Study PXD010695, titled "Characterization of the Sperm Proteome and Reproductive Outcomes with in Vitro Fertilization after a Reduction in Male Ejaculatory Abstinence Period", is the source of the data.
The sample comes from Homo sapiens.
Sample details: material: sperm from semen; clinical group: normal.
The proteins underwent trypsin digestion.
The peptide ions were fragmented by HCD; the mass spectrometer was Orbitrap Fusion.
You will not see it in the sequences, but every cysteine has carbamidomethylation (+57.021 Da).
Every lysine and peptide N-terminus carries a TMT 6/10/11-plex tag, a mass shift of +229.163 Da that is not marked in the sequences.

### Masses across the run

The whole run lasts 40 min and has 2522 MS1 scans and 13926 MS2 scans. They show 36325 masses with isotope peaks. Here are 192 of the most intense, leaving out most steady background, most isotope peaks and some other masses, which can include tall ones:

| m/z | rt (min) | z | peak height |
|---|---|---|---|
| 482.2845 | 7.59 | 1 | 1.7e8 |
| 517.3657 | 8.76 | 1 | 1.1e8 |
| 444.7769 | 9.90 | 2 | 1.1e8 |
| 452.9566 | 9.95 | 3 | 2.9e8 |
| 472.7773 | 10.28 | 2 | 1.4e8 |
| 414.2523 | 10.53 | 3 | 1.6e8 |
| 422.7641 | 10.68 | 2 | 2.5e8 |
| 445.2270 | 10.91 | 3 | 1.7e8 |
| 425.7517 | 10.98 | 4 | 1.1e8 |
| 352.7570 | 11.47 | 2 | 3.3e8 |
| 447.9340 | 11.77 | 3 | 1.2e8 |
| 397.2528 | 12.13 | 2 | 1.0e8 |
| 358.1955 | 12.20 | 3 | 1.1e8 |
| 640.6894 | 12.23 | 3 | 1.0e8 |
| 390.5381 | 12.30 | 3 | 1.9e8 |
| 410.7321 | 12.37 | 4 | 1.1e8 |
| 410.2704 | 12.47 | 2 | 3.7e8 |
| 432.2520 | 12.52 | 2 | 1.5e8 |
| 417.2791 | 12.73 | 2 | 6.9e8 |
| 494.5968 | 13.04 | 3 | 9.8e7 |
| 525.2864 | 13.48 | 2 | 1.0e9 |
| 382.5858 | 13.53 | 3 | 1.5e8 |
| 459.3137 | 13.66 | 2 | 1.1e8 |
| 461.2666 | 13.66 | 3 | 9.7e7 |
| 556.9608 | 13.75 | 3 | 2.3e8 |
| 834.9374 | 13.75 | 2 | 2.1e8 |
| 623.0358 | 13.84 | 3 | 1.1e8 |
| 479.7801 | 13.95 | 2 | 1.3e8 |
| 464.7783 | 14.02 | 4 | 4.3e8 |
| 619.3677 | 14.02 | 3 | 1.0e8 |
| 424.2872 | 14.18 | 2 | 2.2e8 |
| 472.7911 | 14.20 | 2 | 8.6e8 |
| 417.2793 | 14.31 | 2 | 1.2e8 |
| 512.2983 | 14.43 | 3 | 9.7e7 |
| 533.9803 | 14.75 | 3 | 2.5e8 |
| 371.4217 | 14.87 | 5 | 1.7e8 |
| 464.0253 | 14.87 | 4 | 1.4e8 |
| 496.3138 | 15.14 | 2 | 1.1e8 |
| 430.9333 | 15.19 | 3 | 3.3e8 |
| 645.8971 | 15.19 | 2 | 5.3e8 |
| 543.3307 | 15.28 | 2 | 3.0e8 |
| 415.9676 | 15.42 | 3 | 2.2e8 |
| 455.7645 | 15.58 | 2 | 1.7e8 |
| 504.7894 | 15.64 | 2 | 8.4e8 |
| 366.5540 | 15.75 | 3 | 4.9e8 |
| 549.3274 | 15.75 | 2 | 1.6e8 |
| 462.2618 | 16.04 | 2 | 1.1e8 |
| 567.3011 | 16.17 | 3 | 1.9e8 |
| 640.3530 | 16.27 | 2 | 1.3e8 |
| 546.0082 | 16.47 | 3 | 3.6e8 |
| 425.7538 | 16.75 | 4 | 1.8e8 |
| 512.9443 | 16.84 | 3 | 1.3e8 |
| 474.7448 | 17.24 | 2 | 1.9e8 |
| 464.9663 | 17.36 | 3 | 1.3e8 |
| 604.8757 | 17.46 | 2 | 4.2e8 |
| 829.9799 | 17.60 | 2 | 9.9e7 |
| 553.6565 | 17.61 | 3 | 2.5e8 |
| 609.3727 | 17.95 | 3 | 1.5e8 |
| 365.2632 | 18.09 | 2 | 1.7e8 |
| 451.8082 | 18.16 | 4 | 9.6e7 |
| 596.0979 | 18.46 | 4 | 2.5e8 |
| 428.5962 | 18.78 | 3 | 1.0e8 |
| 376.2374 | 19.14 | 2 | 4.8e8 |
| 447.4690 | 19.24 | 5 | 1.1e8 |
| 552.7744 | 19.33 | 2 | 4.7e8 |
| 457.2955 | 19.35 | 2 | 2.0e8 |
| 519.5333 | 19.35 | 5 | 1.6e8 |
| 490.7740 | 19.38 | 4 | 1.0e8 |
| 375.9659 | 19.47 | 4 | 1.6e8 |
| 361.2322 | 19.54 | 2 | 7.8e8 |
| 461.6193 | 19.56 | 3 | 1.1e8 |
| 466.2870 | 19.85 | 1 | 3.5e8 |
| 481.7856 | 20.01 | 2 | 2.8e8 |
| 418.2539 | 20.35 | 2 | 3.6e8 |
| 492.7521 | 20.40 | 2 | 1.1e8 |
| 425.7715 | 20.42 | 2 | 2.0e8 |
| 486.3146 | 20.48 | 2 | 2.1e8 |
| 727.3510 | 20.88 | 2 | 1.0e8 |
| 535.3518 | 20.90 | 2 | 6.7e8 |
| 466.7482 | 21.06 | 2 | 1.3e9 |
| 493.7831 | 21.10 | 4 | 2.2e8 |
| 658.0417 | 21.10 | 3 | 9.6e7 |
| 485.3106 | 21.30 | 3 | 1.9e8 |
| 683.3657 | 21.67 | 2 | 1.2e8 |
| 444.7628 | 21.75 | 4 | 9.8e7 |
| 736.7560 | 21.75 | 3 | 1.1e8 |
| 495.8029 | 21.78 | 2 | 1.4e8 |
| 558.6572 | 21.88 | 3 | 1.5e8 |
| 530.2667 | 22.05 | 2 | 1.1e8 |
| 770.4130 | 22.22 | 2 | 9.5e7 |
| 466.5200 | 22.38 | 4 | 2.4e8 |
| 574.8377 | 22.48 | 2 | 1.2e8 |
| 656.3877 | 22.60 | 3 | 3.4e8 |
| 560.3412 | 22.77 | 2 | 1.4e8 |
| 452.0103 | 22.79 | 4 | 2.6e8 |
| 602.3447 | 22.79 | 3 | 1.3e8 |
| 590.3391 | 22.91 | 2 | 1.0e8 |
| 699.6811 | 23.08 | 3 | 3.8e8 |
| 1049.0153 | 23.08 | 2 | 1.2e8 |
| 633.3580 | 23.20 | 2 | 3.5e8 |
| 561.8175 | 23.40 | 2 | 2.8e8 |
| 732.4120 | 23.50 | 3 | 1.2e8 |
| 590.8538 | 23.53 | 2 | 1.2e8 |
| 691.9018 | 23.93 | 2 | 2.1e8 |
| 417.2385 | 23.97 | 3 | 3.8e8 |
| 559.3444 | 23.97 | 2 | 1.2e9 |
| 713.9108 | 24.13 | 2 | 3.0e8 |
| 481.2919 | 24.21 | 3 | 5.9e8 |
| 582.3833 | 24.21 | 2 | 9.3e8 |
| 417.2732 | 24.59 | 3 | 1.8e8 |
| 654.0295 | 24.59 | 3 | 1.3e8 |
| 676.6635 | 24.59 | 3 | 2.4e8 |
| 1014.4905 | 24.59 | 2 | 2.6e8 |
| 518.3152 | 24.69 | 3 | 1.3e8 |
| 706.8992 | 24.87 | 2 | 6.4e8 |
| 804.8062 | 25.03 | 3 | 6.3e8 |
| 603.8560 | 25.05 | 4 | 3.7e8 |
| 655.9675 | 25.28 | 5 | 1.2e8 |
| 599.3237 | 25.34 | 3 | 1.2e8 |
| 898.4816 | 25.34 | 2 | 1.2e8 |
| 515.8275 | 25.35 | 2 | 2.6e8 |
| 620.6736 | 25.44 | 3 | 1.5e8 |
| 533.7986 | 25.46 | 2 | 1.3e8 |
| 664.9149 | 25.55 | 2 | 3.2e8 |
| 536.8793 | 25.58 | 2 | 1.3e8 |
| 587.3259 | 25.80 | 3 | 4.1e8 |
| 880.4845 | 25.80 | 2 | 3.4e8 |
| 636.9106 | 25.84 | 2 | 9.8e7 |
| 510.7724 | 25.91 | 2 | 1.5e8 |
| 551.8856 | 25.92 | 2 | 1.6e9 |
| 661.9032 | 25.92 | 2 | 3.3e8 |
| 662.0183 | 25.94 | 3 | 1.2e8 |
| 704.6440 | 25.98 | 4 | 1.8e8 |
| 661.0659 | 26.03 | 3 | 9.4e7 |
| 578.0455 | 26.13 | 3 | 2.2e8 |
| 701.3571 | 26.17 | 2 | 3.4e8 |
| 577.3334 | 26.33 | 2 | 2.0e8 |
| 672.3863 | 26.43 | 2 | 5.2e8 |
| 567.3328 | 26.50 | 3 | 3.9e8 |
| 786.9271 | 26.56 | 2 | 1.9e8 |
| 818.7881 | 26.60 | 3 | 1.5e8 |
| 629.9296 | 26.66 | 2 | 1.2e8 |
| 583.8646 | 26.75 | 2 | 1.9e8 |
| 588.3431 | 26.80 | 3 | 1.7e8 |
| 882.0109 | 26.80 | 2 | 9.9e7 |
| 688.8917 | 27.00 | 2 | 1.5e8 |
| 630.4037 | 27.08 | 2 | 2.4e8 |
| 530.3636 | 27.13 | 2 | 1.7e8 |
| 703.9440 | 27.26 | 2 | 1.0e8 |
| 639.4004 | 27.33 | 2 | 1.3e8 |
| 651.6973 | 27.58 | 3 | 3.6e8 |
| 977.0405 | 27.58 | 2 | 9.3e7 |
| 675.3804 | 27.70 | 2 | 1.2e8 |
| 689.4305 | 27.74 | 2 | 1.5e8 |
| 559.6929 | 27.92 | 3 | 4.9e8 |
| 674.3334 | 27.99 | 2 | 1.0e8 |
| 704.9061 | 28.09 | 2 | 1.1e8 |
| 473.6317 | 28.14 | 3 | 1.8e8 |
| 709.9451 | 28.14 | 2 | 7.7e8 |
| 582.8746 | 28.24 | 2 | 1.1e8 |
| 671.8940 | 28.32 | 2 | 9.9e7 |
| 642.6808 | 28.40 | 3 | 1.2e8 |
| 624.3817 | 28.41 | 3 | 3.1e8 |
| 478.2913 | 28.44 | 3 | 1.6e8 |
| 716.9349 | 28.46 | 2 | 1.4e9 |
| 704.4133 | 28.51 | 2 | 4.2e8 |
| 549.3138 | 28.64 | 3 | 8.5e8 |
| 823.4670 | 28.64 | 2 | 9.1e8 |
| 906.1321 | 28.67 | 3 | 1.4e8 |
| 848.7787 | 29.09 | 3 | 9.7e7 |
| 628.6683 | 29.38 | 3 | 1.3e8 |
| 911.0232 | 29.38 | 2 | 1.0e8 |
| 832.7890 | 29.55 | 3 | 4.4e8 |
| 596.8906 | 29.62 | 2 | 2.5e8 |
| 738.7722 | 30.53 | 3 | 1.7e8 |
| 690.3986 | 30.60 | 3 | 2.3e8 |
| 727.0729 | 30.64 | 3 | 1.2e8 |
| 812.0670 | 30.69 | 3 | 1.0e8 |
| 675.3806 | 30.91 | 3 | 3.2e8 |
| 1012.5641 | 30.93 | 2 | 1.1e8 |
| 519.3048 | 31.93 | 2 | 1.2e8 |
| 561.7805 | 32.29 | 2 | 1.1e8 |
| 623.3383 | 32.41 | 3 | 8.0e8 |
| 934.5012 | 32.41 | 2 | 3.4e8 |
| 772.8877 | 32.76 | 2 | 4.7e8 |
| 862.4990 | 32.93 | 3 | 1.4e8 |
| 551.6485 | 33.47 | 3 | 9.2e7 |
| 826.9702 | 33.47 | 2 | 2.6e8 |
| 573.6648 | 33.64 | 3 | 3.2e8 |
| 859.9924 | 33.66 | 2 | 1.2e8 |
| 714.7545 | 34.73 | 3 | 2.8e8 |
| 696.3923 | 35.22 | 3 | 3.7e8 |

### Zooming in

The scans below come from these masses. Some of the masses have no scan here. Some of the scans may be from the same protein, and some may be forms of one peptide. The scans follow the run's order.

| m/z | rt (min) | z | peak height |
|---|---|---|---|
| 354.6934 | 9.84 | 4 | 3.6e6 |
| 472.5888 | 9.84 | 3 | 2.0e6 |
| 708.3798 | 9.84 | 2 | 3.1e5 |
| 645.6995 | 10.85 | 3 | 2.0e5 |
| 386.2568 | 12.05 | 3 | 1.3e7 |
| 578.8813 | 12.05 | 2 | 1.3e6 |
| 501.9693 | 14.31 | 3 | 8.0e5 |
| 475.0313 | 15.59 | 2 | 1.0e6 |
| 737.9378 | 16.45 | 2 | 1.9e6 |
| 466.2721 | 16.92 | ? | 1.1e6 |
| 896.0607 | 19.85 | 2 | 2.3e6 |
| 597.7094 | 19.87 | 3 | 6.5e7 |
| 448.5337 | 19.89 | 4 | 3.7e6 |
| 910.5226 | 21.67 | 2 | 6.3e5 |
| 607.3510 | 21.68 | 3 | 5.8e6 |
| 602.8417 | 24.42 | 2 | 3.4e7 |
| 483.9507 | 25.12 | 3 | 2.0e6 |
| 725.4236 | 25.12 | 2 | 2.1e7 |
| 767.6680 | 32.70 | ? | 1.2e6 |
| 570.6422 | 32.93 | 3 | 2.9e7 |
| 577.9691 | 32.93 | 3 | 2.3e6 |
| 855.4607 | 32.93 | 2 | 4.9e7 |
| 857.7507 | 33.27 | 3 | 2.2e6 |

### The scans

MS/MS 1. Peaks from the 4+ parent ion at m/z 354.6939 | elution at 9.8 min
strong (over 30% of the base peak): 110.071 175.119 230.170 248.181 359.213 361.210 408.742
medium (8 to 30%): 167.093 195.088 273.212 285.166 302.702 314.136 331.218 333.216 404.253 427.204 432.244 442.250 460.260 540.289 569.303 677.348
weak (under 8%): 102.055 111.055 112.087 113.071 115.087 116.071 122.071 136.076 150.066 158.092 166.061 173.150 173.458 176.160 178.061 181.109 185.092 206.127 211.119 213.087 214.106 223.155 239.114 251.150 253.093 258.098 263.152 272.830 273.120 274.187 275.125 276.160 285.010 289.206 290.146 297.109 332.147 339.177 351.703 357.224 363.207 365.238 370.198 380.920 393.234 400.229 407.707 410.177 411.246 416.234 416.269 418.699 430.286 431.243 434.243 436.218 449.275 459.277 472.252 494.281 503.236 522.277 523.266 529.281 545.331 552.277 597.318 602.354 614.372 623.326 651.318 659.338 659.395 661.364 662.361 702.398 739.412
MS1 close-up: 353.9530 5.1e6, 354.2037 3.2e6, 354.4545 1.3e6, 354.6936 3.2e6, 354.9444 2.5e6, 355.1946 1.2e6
Top candidate: MAIGHHIHDR, secure, 99%
From: Myeloid leukemia factor 1 (MLF1, P58340)
Peak identities:
mz,ion
110.071,imm H
112.087,imm R-NH3
158.092,y1-NH3
167.093,GH-CO internal
175.119,y1
195.088,GH internal
214.106,y3^2+
223.155,HI-CO internal
230.170,whole tag
251.150,HI internal
253.093,HD internal
273.120,y2-NH3
275.125,HH internal
290.146,y2
332.147,GHH internal
333.216,a1
339.177,y5^2+
361.210,b1
404.253,a2
407.707,y6^2+
410.177,y3-NH3
427.204,y3
432.244,b2
436.218,y7^2+
503.236,HIHD internal
522.277,y4-H2O
523.266,y4-NH3
540.289,y4
545.331,b3
602.354,b4
659.338,y5-H2O
677.348,y5
739.412,b5

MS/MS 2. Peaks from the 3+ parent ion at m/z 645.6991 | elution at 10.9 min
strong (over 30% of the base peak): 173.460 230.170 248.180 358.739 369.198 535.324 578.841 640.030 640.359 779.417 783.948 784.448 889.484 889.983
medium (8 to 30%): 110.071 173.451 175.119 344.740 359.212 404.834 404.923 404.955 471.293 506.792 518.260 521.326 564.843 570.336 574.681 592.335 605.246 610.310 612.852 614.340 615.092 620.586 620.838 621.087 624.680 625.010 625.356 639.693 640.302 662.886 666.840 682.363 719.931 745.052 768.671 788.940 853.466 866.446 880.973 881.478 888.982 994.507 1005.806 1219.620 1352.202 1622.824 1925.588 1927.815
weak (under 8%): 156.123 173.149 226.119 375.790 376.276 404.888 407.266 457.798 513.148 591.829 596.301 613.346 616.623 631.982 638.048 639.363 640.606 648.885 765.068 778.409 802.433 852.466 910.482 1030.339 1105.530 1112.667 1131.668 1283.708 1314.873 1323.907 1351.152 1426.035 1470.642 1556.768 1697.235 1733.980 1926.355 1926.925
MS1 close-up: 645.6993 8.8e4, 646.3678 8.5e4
Top candidate: EKPQQSPAIEHGR, secure, 99%
From: Myeloid leukemia factor 1 (MLF1, P58340)
Peak identities:
mz,ion
110.071,imm H
175.119,y1
230.170,whole tag
358.739,b2^2+
359.212,b1
369.198,y3
407.266,b3^2+
471.293,b4^2+
535.324,b5^2+
578.841,b6^2+
610.310,y11^2+
639.693,p-H2O^3+
640.030,p-H2O^3+ iso1
640.359,p-H2O^3+ iso2
662.886,b8^2+
682.363,y6
779.417,y7
783.948,b10^2+
784.448,b10^2+ iso1
788.940,y12^2+
866.446,y8
994.507,y9
1105.530,y10-NH3
1219.620,y11

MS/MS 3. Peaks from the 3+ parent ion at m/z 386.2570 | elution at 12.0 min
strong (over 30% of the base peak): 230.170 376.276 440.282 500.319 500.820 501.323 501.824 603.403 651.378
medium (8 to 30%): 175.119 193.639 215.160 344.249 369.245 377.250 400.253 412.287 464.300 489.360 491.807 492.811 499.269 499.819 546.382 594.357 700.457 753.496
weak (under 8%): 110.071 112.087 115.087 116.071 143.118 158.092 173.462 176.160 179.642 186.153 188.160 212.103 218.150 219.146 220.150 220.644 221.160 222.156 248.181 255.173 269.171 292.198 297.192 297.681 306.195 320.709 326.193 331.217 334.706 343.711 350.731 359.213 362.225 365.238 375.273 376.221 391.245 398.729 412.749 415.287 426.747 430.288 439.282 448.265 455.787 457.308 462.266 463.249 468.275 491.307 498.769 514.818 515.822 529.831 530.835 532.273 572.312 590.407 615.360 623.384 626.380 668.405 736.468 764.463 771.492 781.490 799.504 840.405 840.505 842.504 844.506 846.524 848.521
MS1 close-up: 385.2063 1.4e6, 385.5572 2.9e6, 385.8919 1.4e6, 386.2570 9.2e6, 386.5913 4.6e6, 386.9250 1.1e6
Top candidate: RAPGGIK, secure, 99%
From: Myeloid leukemia factor 1 (MLF1, P58340)
Peak identities:
mz,ion
112.087,imm R-NH3
193.639,b1^2+
212.103,PGG internal
220.150,b2-H2O^2+
220.644,b2-NH3^2+
230.170,whole tag
269.171,b3-NH3^2+
297.192,b4-H2O^2+
297.681,b4-NH3^2+
306.195,b4^2+
326.193,b5-NH3^2+
334.706,b5^2+
350.731,y5^2+
376.276,y1
391.245,b6^2+
440.282,b2-NH3
457.308,b2
489.360,y2
546.382,y3
594.357,b4-NH3
603.403,y4
651.378,b5-NH3
668.405,b5
700.457,y5
753.496,a6
764.463,b6-NH3
771.492,y6
781.490,b6

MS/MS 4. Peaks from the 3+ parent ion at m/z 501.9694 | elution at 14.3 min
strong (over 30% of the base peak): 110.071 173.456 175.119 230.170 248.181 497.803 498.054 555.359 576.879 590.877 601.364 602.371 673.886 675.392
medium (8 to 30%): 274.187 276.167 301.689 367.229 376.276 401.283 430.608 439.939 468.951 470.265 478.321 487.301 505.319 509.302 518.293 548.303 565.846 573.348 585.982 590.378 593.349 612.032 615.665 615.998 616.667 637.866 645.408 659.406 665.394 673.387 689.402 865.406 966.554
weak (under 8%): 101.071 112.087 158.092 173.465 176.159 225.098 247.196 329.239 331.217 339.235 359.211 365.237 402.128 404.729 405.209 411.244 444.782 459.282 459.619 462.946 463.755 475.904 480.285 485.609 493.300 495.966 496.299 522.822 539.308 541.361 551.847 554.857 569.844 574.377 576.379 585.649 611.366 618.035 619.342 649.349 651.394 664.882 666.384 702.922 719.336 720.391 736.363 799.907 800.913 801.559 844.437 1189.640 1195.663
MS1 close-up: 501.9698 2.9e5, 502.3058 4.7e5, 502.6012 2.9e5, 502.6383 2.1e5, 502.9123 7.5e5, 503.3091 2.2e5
Top candidate: ETAKELAQR, probable, 90%
From: Retinol dehydrogenase 11 (RDH11, Q8TC12)
Peak identities:
mz,ion
101.071,imm Q
112.087,imm R-NH3
158.092,y1-NH3
175.119,y1
230.170,whole tag
331.217,a1
359.211,b1
444.782,b4^2+
487.301,y4
495.966,p-H2O^3+
496.299,p-H2O^3+ iso1
509.302,b5^2+
522.822,y7^2+
565.846,b6^2+
573.348,y8^2+
601.364,b7^2+
665.394,b8^2+

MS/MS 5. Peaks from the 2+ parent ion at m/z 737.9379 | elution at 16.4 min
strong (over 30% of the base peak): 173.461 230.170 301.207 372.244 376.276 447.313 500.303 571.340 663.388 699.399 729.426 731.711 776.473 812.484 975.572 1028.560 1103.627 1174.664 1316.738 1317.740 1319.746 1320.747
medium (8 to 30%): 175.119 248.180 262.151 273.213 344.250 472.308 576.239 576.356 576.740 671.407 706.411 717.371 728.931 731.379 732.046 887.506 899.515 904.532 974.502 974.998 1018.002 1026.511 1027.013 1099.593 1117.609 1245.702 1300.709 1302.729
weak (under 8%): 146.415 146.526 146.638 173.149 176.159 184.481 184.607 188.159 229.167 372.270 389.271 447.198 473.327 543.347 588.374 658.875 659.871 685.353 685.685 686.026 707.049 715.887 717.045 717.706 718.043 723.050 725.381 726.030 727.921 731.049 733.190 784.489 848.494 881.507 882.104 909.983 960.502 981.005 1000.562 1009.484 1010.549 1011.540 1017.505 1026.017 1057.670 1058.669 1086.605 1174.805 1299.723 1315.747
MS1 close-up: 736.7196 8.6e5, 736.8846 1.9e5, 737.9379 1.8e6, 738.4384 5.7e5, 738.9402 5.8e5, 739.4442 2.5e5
Top candidate: AAQAQLSEAK, secure, 99%
From: Intraflagellar transport protein 57 homolog (IFT57, Q9NWB7)
Peak identities:
mz,ion
230.170,whole tag
273.213,a1
301.207,b1
344.250,a2
372.244,b2
376.276,y1
447.313,y2
472.308,a3
500.303,b3
543.347,a4
571.340,b4
576.356,y3
663.388,y4
671.407,a5
699.399,b5
728.931,p-H2O^2+
729.426,p-NH3^2+
776.473,y5
784.489,a6
812.484,b6
881.507,b7-H2O
887.506,y6-NH3
899.515,b7
904.532,y6
975.572,y7
1000.562,a8
1010.549,b8-H2O
1011.540,b8-NH3
1028.560,b8
1086.605,y8-NH3
1099.593,b9
1103.627,y8
1174.664,y9

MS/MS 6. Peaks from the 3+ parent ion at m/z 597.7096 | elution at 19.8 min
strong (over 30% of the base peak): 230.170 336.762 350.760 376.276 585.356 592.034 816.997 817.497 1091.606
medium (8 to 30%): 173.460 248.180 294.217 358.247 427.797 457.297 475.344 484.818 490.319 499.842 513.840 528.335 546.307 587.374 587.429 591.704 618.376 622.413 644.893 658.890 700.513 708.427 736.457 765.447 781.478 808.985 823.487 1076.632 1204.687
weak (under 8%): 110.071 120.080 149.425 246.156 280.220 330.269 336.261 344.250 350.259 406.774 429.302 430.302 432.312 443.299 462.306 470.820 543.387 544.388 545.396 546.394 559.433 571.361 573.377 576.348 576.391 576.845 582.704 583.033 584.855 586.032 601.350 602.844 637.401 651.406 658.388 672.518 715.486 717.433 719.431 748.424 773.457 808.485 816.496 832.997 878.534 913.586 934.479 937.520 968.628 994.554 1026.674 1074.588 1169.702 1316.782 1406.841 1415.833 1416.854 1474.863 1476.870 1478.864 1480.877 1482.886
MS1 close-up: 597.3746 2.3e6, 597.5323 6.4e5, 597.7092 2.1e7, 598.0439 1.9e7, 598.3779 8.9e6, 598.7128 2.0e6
Top candidate: KIPGNSNFVK, secure, 99%
From: Glycerol kinase 2 (GK2, Q14410)
Peak identities:
mz,ion
120.080,imm F
230.170,whole tag
294.217,b1^2+
350.760,b2^2+
376.276,y1
427.797,b4^2+
475.344,y2
484.818,b5^2+
528.335,b6^2+
546.307,y8^2+
559.433,a1
576.348,b7-H2O^2+
576.845,b7-NH3^2+
585.356,b7^2+
587.429,b1
591.704,p-H2O^3+
592.034,p-NH3^3+
602.844,y9^2+
622.413,y3
658.890,b8^2+
672.518,a2
700.513,b2
708.427,b9^2+
719.431,y4-NH3
736.457,y4
823.487,y5
968.628,b5
994.554,y7
1074.588,y8-NH3
1091.606,y8
1169.702,b7
1204.687,y9
1316.782,b8
1415.833,b9

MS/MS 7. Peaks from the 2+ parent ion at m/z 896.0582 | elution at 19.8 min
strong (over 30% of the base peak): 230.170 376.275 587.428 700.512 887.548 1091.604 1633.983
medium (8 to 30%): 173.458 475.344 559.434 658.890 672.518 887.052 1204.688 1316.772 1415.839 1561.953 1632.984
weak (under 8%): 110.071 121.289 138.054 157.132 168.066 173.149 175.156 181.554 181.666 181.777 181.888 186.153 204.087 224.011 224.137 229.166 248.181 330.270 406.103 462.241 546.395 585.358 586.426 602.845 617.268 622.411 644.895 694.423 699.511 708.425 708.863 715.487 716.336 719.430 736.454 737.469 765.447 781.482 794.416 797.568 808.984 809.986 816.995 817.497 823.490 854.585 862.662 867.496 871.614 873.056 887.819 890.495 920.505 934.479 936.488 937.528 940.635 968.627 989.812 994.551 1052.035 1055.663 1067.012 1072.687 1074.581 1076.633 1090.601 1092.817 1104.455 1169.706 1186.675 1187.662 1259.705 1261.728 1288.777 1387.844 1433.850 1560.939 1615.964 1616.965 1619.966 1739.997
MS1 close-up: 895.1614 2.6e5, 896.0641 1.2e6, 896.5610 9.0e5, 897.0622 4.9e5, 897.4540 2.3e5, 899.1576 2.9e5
The same neutral mass as scan 6, at another charge and at about the same time. Shared peaks include that scan's y2, y3, y4, y5, y7, y8, y9 and y9^2+.
Top candidate: KIPGNSNFVK, secure, 99%
From: Glycerol kinase 2 (GK2, Q14410)
Peak identities:
mz,ion
230.170,whole tag
376.275,y1
475.344,y2
559.434,a1
585.358,b7^2+
587.428,b1
602.845,y9^2+
617.268,PGNSNF internal
622.411,y3
658.890,b8^2+
672.518,a2
700.512,b2
708.425,b9^2+
719.430,y4-NH3
736.454,y4
797.568,b3
823.490,y5
854.585,b4
887.052,p-H2O^2+
887.548,p-NH3^2+
920.505,y6-NH3
937.528,y6
940.635,a5
968.627,b5
994.551,y7
1055.663,b6
1074.581,y8-NH3
1091.604,y8
1169.706,b7
1186.675,y9-H2O
1187.662,y9-NH3
1204.688,y9
1288.777,a8
1316.772,b8
1387.844,a9
1415.839,b9

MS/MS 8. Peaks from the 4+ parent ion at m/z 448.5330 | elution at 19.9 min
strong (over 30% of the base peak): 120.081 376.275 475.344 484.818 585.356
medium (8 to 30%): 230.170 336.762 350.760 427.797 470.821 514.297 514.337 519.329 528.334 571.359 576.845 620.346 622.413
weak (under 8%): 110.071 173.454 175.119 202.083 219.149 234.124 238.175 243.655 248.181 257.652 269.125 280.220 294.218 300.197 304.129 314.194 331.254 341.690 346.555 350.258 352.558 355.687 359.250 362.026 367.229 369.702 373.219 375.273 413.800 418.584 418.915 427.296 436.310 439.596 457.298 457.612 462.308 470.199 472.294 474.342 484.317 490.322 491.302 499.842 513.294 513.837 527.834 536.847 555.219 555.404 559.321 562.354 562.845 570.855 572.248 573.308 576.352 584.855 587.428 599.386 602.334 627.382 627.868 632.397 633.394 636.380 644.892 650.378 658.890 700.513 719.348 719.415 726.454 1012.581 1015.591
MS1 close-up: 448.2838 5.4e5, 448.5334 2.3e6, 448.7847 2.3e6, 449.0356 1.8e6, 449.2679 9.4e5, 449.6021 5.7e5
Same neutral mass as scan 7, at another charge and at about the same time. Shared peaks include that scan's b1, b2, b7^2+, b8^2+, y1, y2 and y3.
Top candidate: KIPGNSNFVK, secure, 99%
From: Glycerol kinase 2 (GK2, Q14410)
Peak identities:
mz,ion
120.081,imm F
202.083,NS internal
230.170,whole tag
238.175,y2^2+
269.125,PGN internal
294.218,b1^2+
350.760,b2^2+
359.250,y1-NH3
376.275,y1
427.797,b4^2+
470.199,PGNSN internal
475.344,y2
484.818,b5^2+
519.329,b6-H2O^2+
528.334,b6^2+
576.352,b7-H2O^2+
576.845,b7-NH3^2+
585.356,b7^2+
587.428,b1
622.413,y3
650.378,b8-NH3^2+
658.890,b8^2+
700.513,b2
Likely also present: HFLVEDK, 3+, precursor 449.27. Ions: y2 491.302, b2 514.297, y3 620.346, b3 627.382, y4 719.415, b4 726.454

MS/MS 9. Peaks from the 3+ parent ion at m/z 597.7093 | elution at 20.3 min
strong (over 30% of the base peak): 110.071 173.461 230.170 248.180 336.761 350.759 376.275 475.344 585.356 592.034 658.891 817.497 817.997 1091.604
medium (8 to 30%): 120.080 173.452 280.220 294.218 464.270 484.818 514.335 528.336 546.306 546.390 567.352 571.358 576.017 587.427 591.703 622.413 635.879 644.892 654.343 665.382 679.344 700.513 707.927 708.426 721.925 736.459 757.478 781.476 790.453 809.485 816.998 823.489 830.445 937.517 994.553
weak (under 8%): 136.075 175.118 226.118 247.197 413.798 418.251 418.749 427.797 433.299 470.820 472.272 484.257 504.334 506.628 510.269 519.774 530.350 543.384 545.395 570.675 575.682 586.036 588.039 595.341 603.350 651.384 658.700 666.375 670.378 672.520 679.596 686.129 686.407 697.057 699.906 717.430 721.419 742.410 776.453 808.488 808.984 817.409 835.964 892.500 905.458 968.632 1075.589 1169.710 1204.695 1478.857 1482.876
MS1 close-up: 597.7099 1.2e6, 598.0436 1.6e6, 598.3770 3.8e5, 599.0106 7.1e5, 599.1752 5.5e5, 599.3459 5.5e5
Same precursor as scan 6. Recurring here: that scan's y2, y3, y4, y5, y7, y8, y8^2+ and y9.
Top candidate: KIPGNSNFVK, secure, 99%
From: Glycerol kinase 2 (GK2, Q14410)
Peak identities:
mz,ion
120.080,imm F
230.170,whole tag
294.218,b1^2+
350.759,b2^2+
376.275,y1
427.797,b4^2+
475.344,y2
484.818,b5^2+
528.336,b6^2+
546.306,y8^2+
585.356,b7^2+
587.427,b1
591.703,p-H2O^3+
592.034,p-NH3^3+
622.413,y3
658.891,b8^2+
672.520,a2
699.906,b9-NH3^2+
700.513,b2
708.426,b9^2+
736.459,y4
823.489,y5
968.632,b5
994.553,y7
1091.604,y8
1169.710,b7
1204.695,y9

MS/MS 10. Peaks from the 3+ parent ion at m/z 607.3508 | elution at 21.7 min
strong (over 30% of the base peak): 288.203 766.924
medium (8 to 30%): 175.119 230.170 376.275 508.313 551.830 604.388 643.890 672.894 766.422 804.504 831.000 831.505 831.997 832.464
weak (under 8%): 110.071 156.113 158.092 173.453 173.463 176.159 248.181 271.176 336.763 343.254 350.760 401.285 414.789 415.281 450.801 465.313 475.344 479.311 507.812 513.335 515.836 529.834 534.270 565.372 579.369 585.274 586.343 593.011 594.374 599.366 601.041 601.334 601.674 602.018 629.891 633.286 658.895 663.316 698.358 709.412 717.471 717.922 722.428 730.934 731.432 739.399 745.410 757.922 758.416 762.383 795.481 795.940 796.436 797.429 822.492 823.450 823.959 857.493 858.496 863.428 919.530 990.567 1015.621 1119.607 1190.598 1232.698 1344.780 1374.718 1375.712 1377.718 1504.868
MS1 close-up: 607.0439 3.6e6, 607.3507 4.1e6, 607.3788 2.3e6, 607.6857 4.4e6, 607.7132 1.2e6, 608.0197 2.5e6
Top candidate: LKQETVEMDIR, secure, 99%
From: Intraflagellar transport protein 57 homolog (IFT57, Q9NWB7)
Peak identities:
mz,ion
158.092,y1-NH3
175.119,y1
230.170,whole tag
271.176,y2-NH3
288.203,y2
343.254,b1
350.760,b2^2+
414.789,b3^2+
479.311,b4^2+
529.834,b5^2+
534.270,y4
579.369,b6^2+
601.674,p-NH3^3+
643.890,b7^2+
663.316,y5
709.412,b8^2+
739.399,y10^2+
757.922,b9-H2O^2+
758.416,b9-NH3^2+
762.383,y6
766.924,b9^2+
863.428,y7
Likely also present: KLEADSLEVK, 3+, precursor 607.04. Ions: y1 376.275, y2 475.344, y3 604.388, y4 717.471, y5 804.504, y6 919.530, y7 990.567, b5 1015.621, y8 1119.607, y9 1232.698, b8 1344.780

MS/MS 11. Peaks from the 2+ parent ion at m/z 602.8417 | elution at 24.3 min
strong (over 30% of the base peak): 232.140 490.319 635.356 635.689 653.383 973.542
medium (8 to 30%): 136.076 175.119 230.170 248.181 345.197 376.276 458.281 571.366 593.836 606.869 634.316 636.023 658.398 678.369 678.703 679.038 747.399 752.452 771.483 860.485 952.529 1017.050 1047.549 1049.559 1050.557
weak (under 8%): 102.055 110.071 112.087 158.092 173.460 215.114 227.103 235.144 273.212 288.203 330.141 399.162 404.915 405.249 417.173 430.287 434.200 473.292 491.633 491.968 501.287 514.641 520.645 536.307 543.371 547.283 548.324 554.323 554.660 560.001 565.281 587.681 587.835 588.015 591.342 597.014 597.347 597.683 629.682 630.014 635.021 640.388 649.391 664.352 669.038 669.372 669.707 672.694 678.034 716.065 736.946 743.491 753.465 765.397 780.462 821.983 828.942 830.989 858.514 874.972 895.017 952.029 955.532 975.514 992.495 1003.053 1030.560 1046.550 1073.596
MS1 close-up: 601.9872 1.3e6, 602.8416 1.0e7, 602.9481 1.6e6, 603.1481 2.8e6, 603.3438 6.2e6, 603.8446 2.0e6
Top candidate: DLLSISDGR, secure, 99%
From: Myeloid leukemia factor 1 (MLF1, P58340)
Peak identities:
mz,ion
112.087,imm R-NH3
158.092,y1-NH3
175.119,y1
215.114,y2-NH3
230.170,whole tag
232.140,y2
330.141,y3-NH3
345.197,b1
417.173,y4-NH3
430.287,a2
434.200,y4
458.281,b2
543.371,a3
547.283,y5
571.366,b3
593.836,p-H2O^2+
634.316,y6
640.388,b4-H2O
658.398,b4
743.491,a5
747.399,y7
753.465,b5-H2O
771.483,b5
858.514,b6
860.485,y8
955.532,b7-H2O
973.542,b7
1030.560,b8
Likely also present: DYGVTPEYICK, 3+, precursor 601.65. Ions: y1 376.276, y2 536.307, b3 565.281, y3 649.391, b4 664.352, b5 765.397

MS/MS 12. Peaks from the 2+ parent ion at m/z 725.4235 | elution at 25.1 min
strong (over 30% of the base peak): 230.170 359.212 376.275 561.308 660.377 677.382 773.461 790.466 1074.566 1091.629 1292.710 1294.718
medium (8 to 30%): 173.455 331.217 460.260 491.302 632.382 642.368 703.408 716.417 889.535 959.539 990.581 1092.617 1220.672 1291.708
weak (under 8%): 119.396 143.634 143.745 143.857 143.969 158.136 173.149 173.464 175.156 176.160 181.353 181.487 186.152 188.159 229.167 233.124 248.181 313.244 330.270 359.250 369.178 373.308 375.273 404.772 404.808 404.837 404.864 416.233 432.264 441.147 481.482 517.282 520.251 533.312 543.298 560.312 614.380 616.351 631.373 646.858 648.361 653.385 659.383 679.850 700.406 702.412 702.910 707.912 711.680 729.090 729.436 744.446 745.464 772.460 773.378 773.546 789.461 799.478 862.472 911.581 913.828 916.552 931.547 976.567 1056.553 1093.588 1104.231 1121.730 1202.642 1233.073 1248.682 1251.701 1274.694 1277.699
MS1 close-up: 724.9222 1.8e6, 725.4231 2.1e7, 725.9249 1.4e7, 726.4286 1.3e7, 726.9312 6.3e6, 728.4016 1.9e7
Top candidate: ETTVIWDK, secure, 99%
From: Glycerol kinase 2 (GK2, Q14410)
Peak identities:
mz,ion
230.170,whole tag
331.217,a1
359.212,b1
359.250,y1-NH3
376.275,y1
432.264,a2
460.260,b2
491.302,y2
533.312,a3
543.298,b3-H2O
561.308,b3
632.382,a4
642.368,b4-H2O
660.377,b4
677.382,y3
716.417,p-H2O^2+
745.464,a5
772.460,y4-H2O
773.461,b5
790.466,y4
889.535,y5
931.547,a6
959.539,b6
990.581,y6
1056.553,b7-H2O
1074.566,b7
1091.629,y7

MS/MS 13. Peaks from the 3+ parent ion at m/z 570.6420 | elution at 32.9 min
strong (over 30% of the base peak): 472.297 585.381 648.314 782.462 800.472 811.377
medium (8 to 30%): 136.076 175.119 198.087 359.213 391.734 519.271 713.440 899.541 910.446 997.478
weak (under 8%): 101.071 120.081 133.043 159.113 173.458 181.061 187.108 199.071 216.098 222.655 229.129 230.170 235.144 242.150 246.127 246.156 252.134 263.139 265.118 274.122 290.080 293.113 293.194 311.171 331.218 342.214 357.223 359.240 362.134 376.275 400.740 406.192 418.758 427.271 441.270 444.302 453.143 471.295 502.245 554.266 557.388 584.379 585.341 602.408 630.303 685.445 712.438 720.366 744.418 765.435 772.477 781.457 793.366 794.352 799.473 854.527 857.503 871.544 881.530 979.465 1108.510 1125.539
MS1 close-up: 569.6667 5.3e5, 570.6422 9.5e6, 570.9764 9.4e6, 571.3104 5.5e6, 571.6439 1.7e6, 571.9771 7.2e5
Top candidate: EILQSVYECIAR, secure, 99%
From: Glycerol kinase 2 (GK2, Q14410)
Peak identities:
mz,ion
101.071,imm Q
133.043,imm C(cam)
136.076,imm Y
159.113,SV-CO internal
175.119,y1
187.108,SV internal
198.087,QS-H2O internal
216.098,QS internal
229.129,y2-NH3
230.170,whole tag
235.144,VY-CO internal
242.150,LQ internal
246.127,CI-CO internal
246.156,y2
263.139,VY internal
265.118,YE-CO internal
274.122,CI internal
290.080,EC internal
293.113,YE internal
331.218,a1
342.214,y3-NH3
359.213,b1
359.240,y3
406.192,y6^2+
444.302,a2
453.143,YEC internal
472.297,b2
502.245,y4-NH3
519.271,y4
554.266,y9-H2O^2+
557.388,a3
585.381,b3
630.303,y5-H2O
648.314,y5
685.445,a4
713.440,b4
772.477,a5
782.462,b5-H2O
793.366,y6-H2O
794.352,y6-NH3
800.472,b5
811.377,y6
871.544,a6
881.530,b6-H2O
899.541,b6
910.446,y7
979.465,y8-H2O
997.478,y8
1108.510,y9-NH3
1125.539,y9

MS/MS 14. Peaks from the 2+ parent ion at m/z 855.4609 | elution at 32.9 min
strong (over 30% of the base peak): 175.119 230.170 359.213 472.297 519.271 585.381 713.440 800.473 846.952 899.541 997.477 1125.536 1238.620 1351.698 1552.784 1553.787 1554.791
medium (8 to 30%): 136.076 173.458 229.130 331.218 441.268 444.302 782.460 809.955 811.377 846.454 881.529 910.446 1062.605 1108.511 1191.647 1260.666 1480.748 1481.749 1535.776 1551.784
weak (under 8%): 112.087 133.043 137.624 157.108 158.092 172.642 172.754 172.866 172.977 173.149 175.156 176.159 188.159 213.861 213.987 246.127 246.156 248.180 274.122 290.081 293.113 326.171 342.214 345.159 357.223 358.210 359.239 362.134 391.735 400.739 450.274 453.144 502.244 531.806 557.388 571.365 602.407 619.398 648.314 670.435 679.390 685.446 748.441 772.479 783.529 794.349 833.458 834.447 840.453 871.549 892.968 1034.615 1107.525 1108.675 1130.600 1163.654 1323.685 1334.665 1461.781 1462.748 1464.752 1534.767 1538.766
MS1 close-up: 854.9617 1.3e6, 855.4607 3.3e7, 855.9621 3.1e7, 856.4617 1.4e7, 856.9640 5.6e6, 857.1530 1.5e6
Same neutral mass as scan 13, in a different charge state and at about the same time. Shared peaks include that scan's y2, y3, y4, y5, y6, y7, y8 and y9.
Top candidate: EILQSVYECIAR, secure, 99%
From: Glycerol kinase 2 (GK2, Q14410)
Peak identities:
mz,ion
112.087,imm R-NH3
133.043,imm C(cam)
136.076,imm Y
157.108,y1-H2O
158.092,y1-NH3
175.119,y1
229.130,y2-NH3
230.170,whole tag
246.127,CI-CO internal
246.156,y2
274.122,CI internal
290.081,EC internal
293.113,YE internal
331.218,a1
342.214,y3-NH3
345.159,CIA internal
359.213,b1
359.239,y3
444.302,a2
453.144,YEC internal
472.297,b2
502.244,y4-NH3
519.271,y4
557.388,a3
585.381,b3
648.314,y5
685.446,a4
713.440,b4
772.479,a5
782.460,b5-H2O
794.349,y6-NH3
800.473,b5
811.377,y6
846.454,p-H2O^2+
846.952,p-NH3^2+
871.549,a6
881.529,b6-H2O
899.541,b6
910.446,y7
997.477,y8
1034.615,a7
1062.605,b7
1107.525,y9-H2O
1108.511,y9-NH3
1125.536,y9
1163.654,a8
1191.647,b8
1238.620,y10
1464.752,b10

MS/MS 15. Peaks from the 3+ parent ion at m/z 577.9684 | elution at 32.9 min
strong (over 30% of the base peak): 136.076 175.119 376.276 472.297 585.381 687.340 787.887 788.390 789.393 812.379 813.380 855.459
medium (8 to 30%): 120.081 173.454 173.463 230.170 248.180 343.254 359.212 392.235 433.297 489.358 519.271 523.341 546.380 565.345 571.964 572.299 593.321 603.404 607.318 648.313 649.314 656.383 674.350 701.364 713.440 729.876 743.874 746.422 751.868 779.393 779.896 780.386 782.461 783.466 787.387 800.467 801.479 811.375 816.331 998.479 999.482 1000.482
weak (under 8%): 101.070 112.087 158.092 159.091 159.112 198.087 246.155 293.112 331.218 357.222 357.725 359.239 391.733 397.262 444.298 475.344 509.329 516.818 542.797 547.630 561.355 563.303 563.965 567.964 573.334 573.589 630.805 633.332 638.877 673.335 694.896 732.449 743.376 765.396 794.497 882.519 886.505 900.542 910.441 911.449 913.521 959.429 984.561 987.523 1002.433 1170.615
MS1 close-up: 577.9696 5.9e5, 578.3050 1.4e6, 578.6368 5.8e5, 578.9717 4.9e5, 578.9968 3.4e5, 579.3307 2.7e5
Top candidate: unassigned

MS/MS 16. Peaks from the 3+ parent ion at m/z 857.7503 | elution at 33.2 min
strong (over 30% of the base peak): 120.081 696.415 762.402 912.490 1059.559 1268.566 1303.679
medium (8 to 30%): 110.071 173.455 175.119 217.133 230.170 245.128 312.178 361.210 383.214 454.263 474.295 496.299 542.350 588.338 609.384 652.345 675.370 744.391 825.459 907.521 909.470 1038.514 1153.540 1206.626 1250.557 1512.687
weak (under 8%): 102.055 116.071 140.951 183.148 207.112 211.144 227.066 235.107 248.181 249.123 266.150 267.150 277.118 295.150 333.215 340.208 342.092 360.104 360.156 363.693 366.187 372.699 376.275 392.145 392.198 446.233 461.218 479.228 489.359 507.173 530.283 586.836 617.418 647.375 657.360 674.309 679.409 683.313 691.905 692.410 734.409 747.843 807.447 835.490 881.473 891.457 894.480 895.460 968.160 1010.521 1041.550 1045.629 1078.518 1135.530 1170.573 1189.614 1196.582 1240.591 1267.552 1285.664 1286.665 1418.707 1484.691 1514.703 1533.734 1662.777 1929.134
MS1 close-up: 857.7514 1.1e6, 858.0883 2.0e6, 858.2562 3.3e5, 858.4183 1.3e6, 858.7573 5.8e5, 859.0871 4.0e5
Top candidate: MLNSSFEDDPFFSESILAHR, secure, 99%
From: Myeloid leukemia factor 1 (MLF1, P58340)
Peak identities:
mz,ion
102.055,imm E
110.071,imm H
120.081,imm F
175.119,y1
207.112,SF-CO internal
217.133,PF-CO internal
230.170,whole tag
235.107,SF internal
245.128,PF internal
249.123,FE-CO internal
277.118,FE internal
295.150,y2-NH3
312.178,y2
333.215,a1
342.092,EDD-H2O internal
360.104,EDD internal
360.156,DPF internal
361.210,b1
366.187,y3-NH3
383.214,y3
392.145,FED internal
392.198,PFF internal
474.295,b2
479.228,PFFS internal
496.299,y4
507.173,FEDD internal
530.283,y9^2+
588.338,b3
609.384,y5
647.375,a4
652.345,y11^2+
657.360,b4-H2O
675.370,b4
696.415,y6
734.409,a5
744.391,b5-H2O
762.402,b5
807.447,y7-H2O
825.459,y7
881.473,a6
891.457,b6-H2O
894.480,y8-H2O
895.460,y8-NH3
909.470,b6
912.490,y8
1010.521,a7
1038.514,b7
1041.550,y9-H2O
1059.559,y9
1135.530,b8-H2O
1153.540,b8
1206.626,y10
1250.557,b9-H2O
1268.566,b9
1285.664,y11-H2O
1286.665,y11-NH3
1303.679,y11
1418.707,y12
1484.691,a11
1512.687,b11
1533.734,y13
1662.777,y14

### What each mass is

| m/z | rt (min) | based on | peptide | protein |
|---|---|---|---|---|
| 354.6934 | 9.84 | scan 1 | MAIGHHIHDR | MLF1 |
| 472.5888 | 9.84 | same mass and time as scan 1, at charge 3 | MAIGHHIHDR | MLF1 |
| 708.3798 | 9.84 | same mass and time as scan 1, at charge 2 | MAIGHHIHDR | MLF1 |
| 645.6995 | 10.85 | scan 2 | EKPQQSPAIEHGR | MLF1 |
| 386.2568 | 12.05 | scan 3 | RAPGGIK | MLF1 |
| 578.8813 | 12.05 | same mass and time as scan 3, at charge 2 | RAPGGIK | MLF1 |
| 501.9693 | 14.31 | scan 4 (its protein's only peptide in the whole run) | ETAKELAQR | RDH11 (rests on one peptide) |
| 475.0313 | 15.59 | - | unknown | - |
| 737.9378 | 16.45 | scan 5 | AAQAQLSEAK | IFT57 |
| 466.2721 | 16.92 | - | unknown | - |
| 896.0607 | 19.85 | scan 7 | KIPGNSNFVK | GK2 |
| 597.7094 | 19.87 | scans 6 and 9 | KIPGNSNFVK | GK2 |
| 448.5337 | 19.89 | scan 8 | KIPGNSNFVK | GK2 |
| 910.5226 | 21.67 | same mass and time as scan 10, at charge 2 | LKQETVEMDIR | IFT57 |
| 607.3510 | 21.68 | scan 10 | LKQETVEMDIR | IFT57 |
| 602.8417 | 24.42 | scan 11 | DLLSISDGR | MLF1 |
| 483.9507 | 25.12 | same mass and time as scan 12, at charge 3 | ETTVIWDK | GK2 |
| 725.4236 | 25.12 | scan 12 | ETTVIWDK | GK2 |
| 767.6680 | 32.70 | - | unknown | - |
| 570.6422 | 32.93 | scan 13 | EILQSVYECIAR | GK2 |
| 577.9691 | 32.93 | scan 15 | unknown | - |
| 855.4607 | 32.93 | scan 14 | EILQSVYECIAR | GK2 |
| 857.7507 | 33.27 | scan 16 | MLNSSFEDDPFFSESILAHR | MLF1 |

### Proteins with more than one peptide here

- Scans 1, 2, 3, 11 and 16: 5 peptides of Myeloid leukemia factor 1 (MLF1, P58340). These scans cover residues 4-23, 40-48, 132-138, 154-163 and 235-247 of its 268 residues.
- Scans 5 and 10: 2 peptides of Intraflagellar transport protein 57 homolog (IFT57, Q9NWB7). These scans cover residues 320-329 and 383-393 of its 429 residues.
- Scans 6, 7, 8, 9, 12, 13 and 14: 3 peptides of Glycerol kinase 2 (GK2, Q14410). These scans cover residues 59-70, 95-102 and 129-138 of its 553 residues.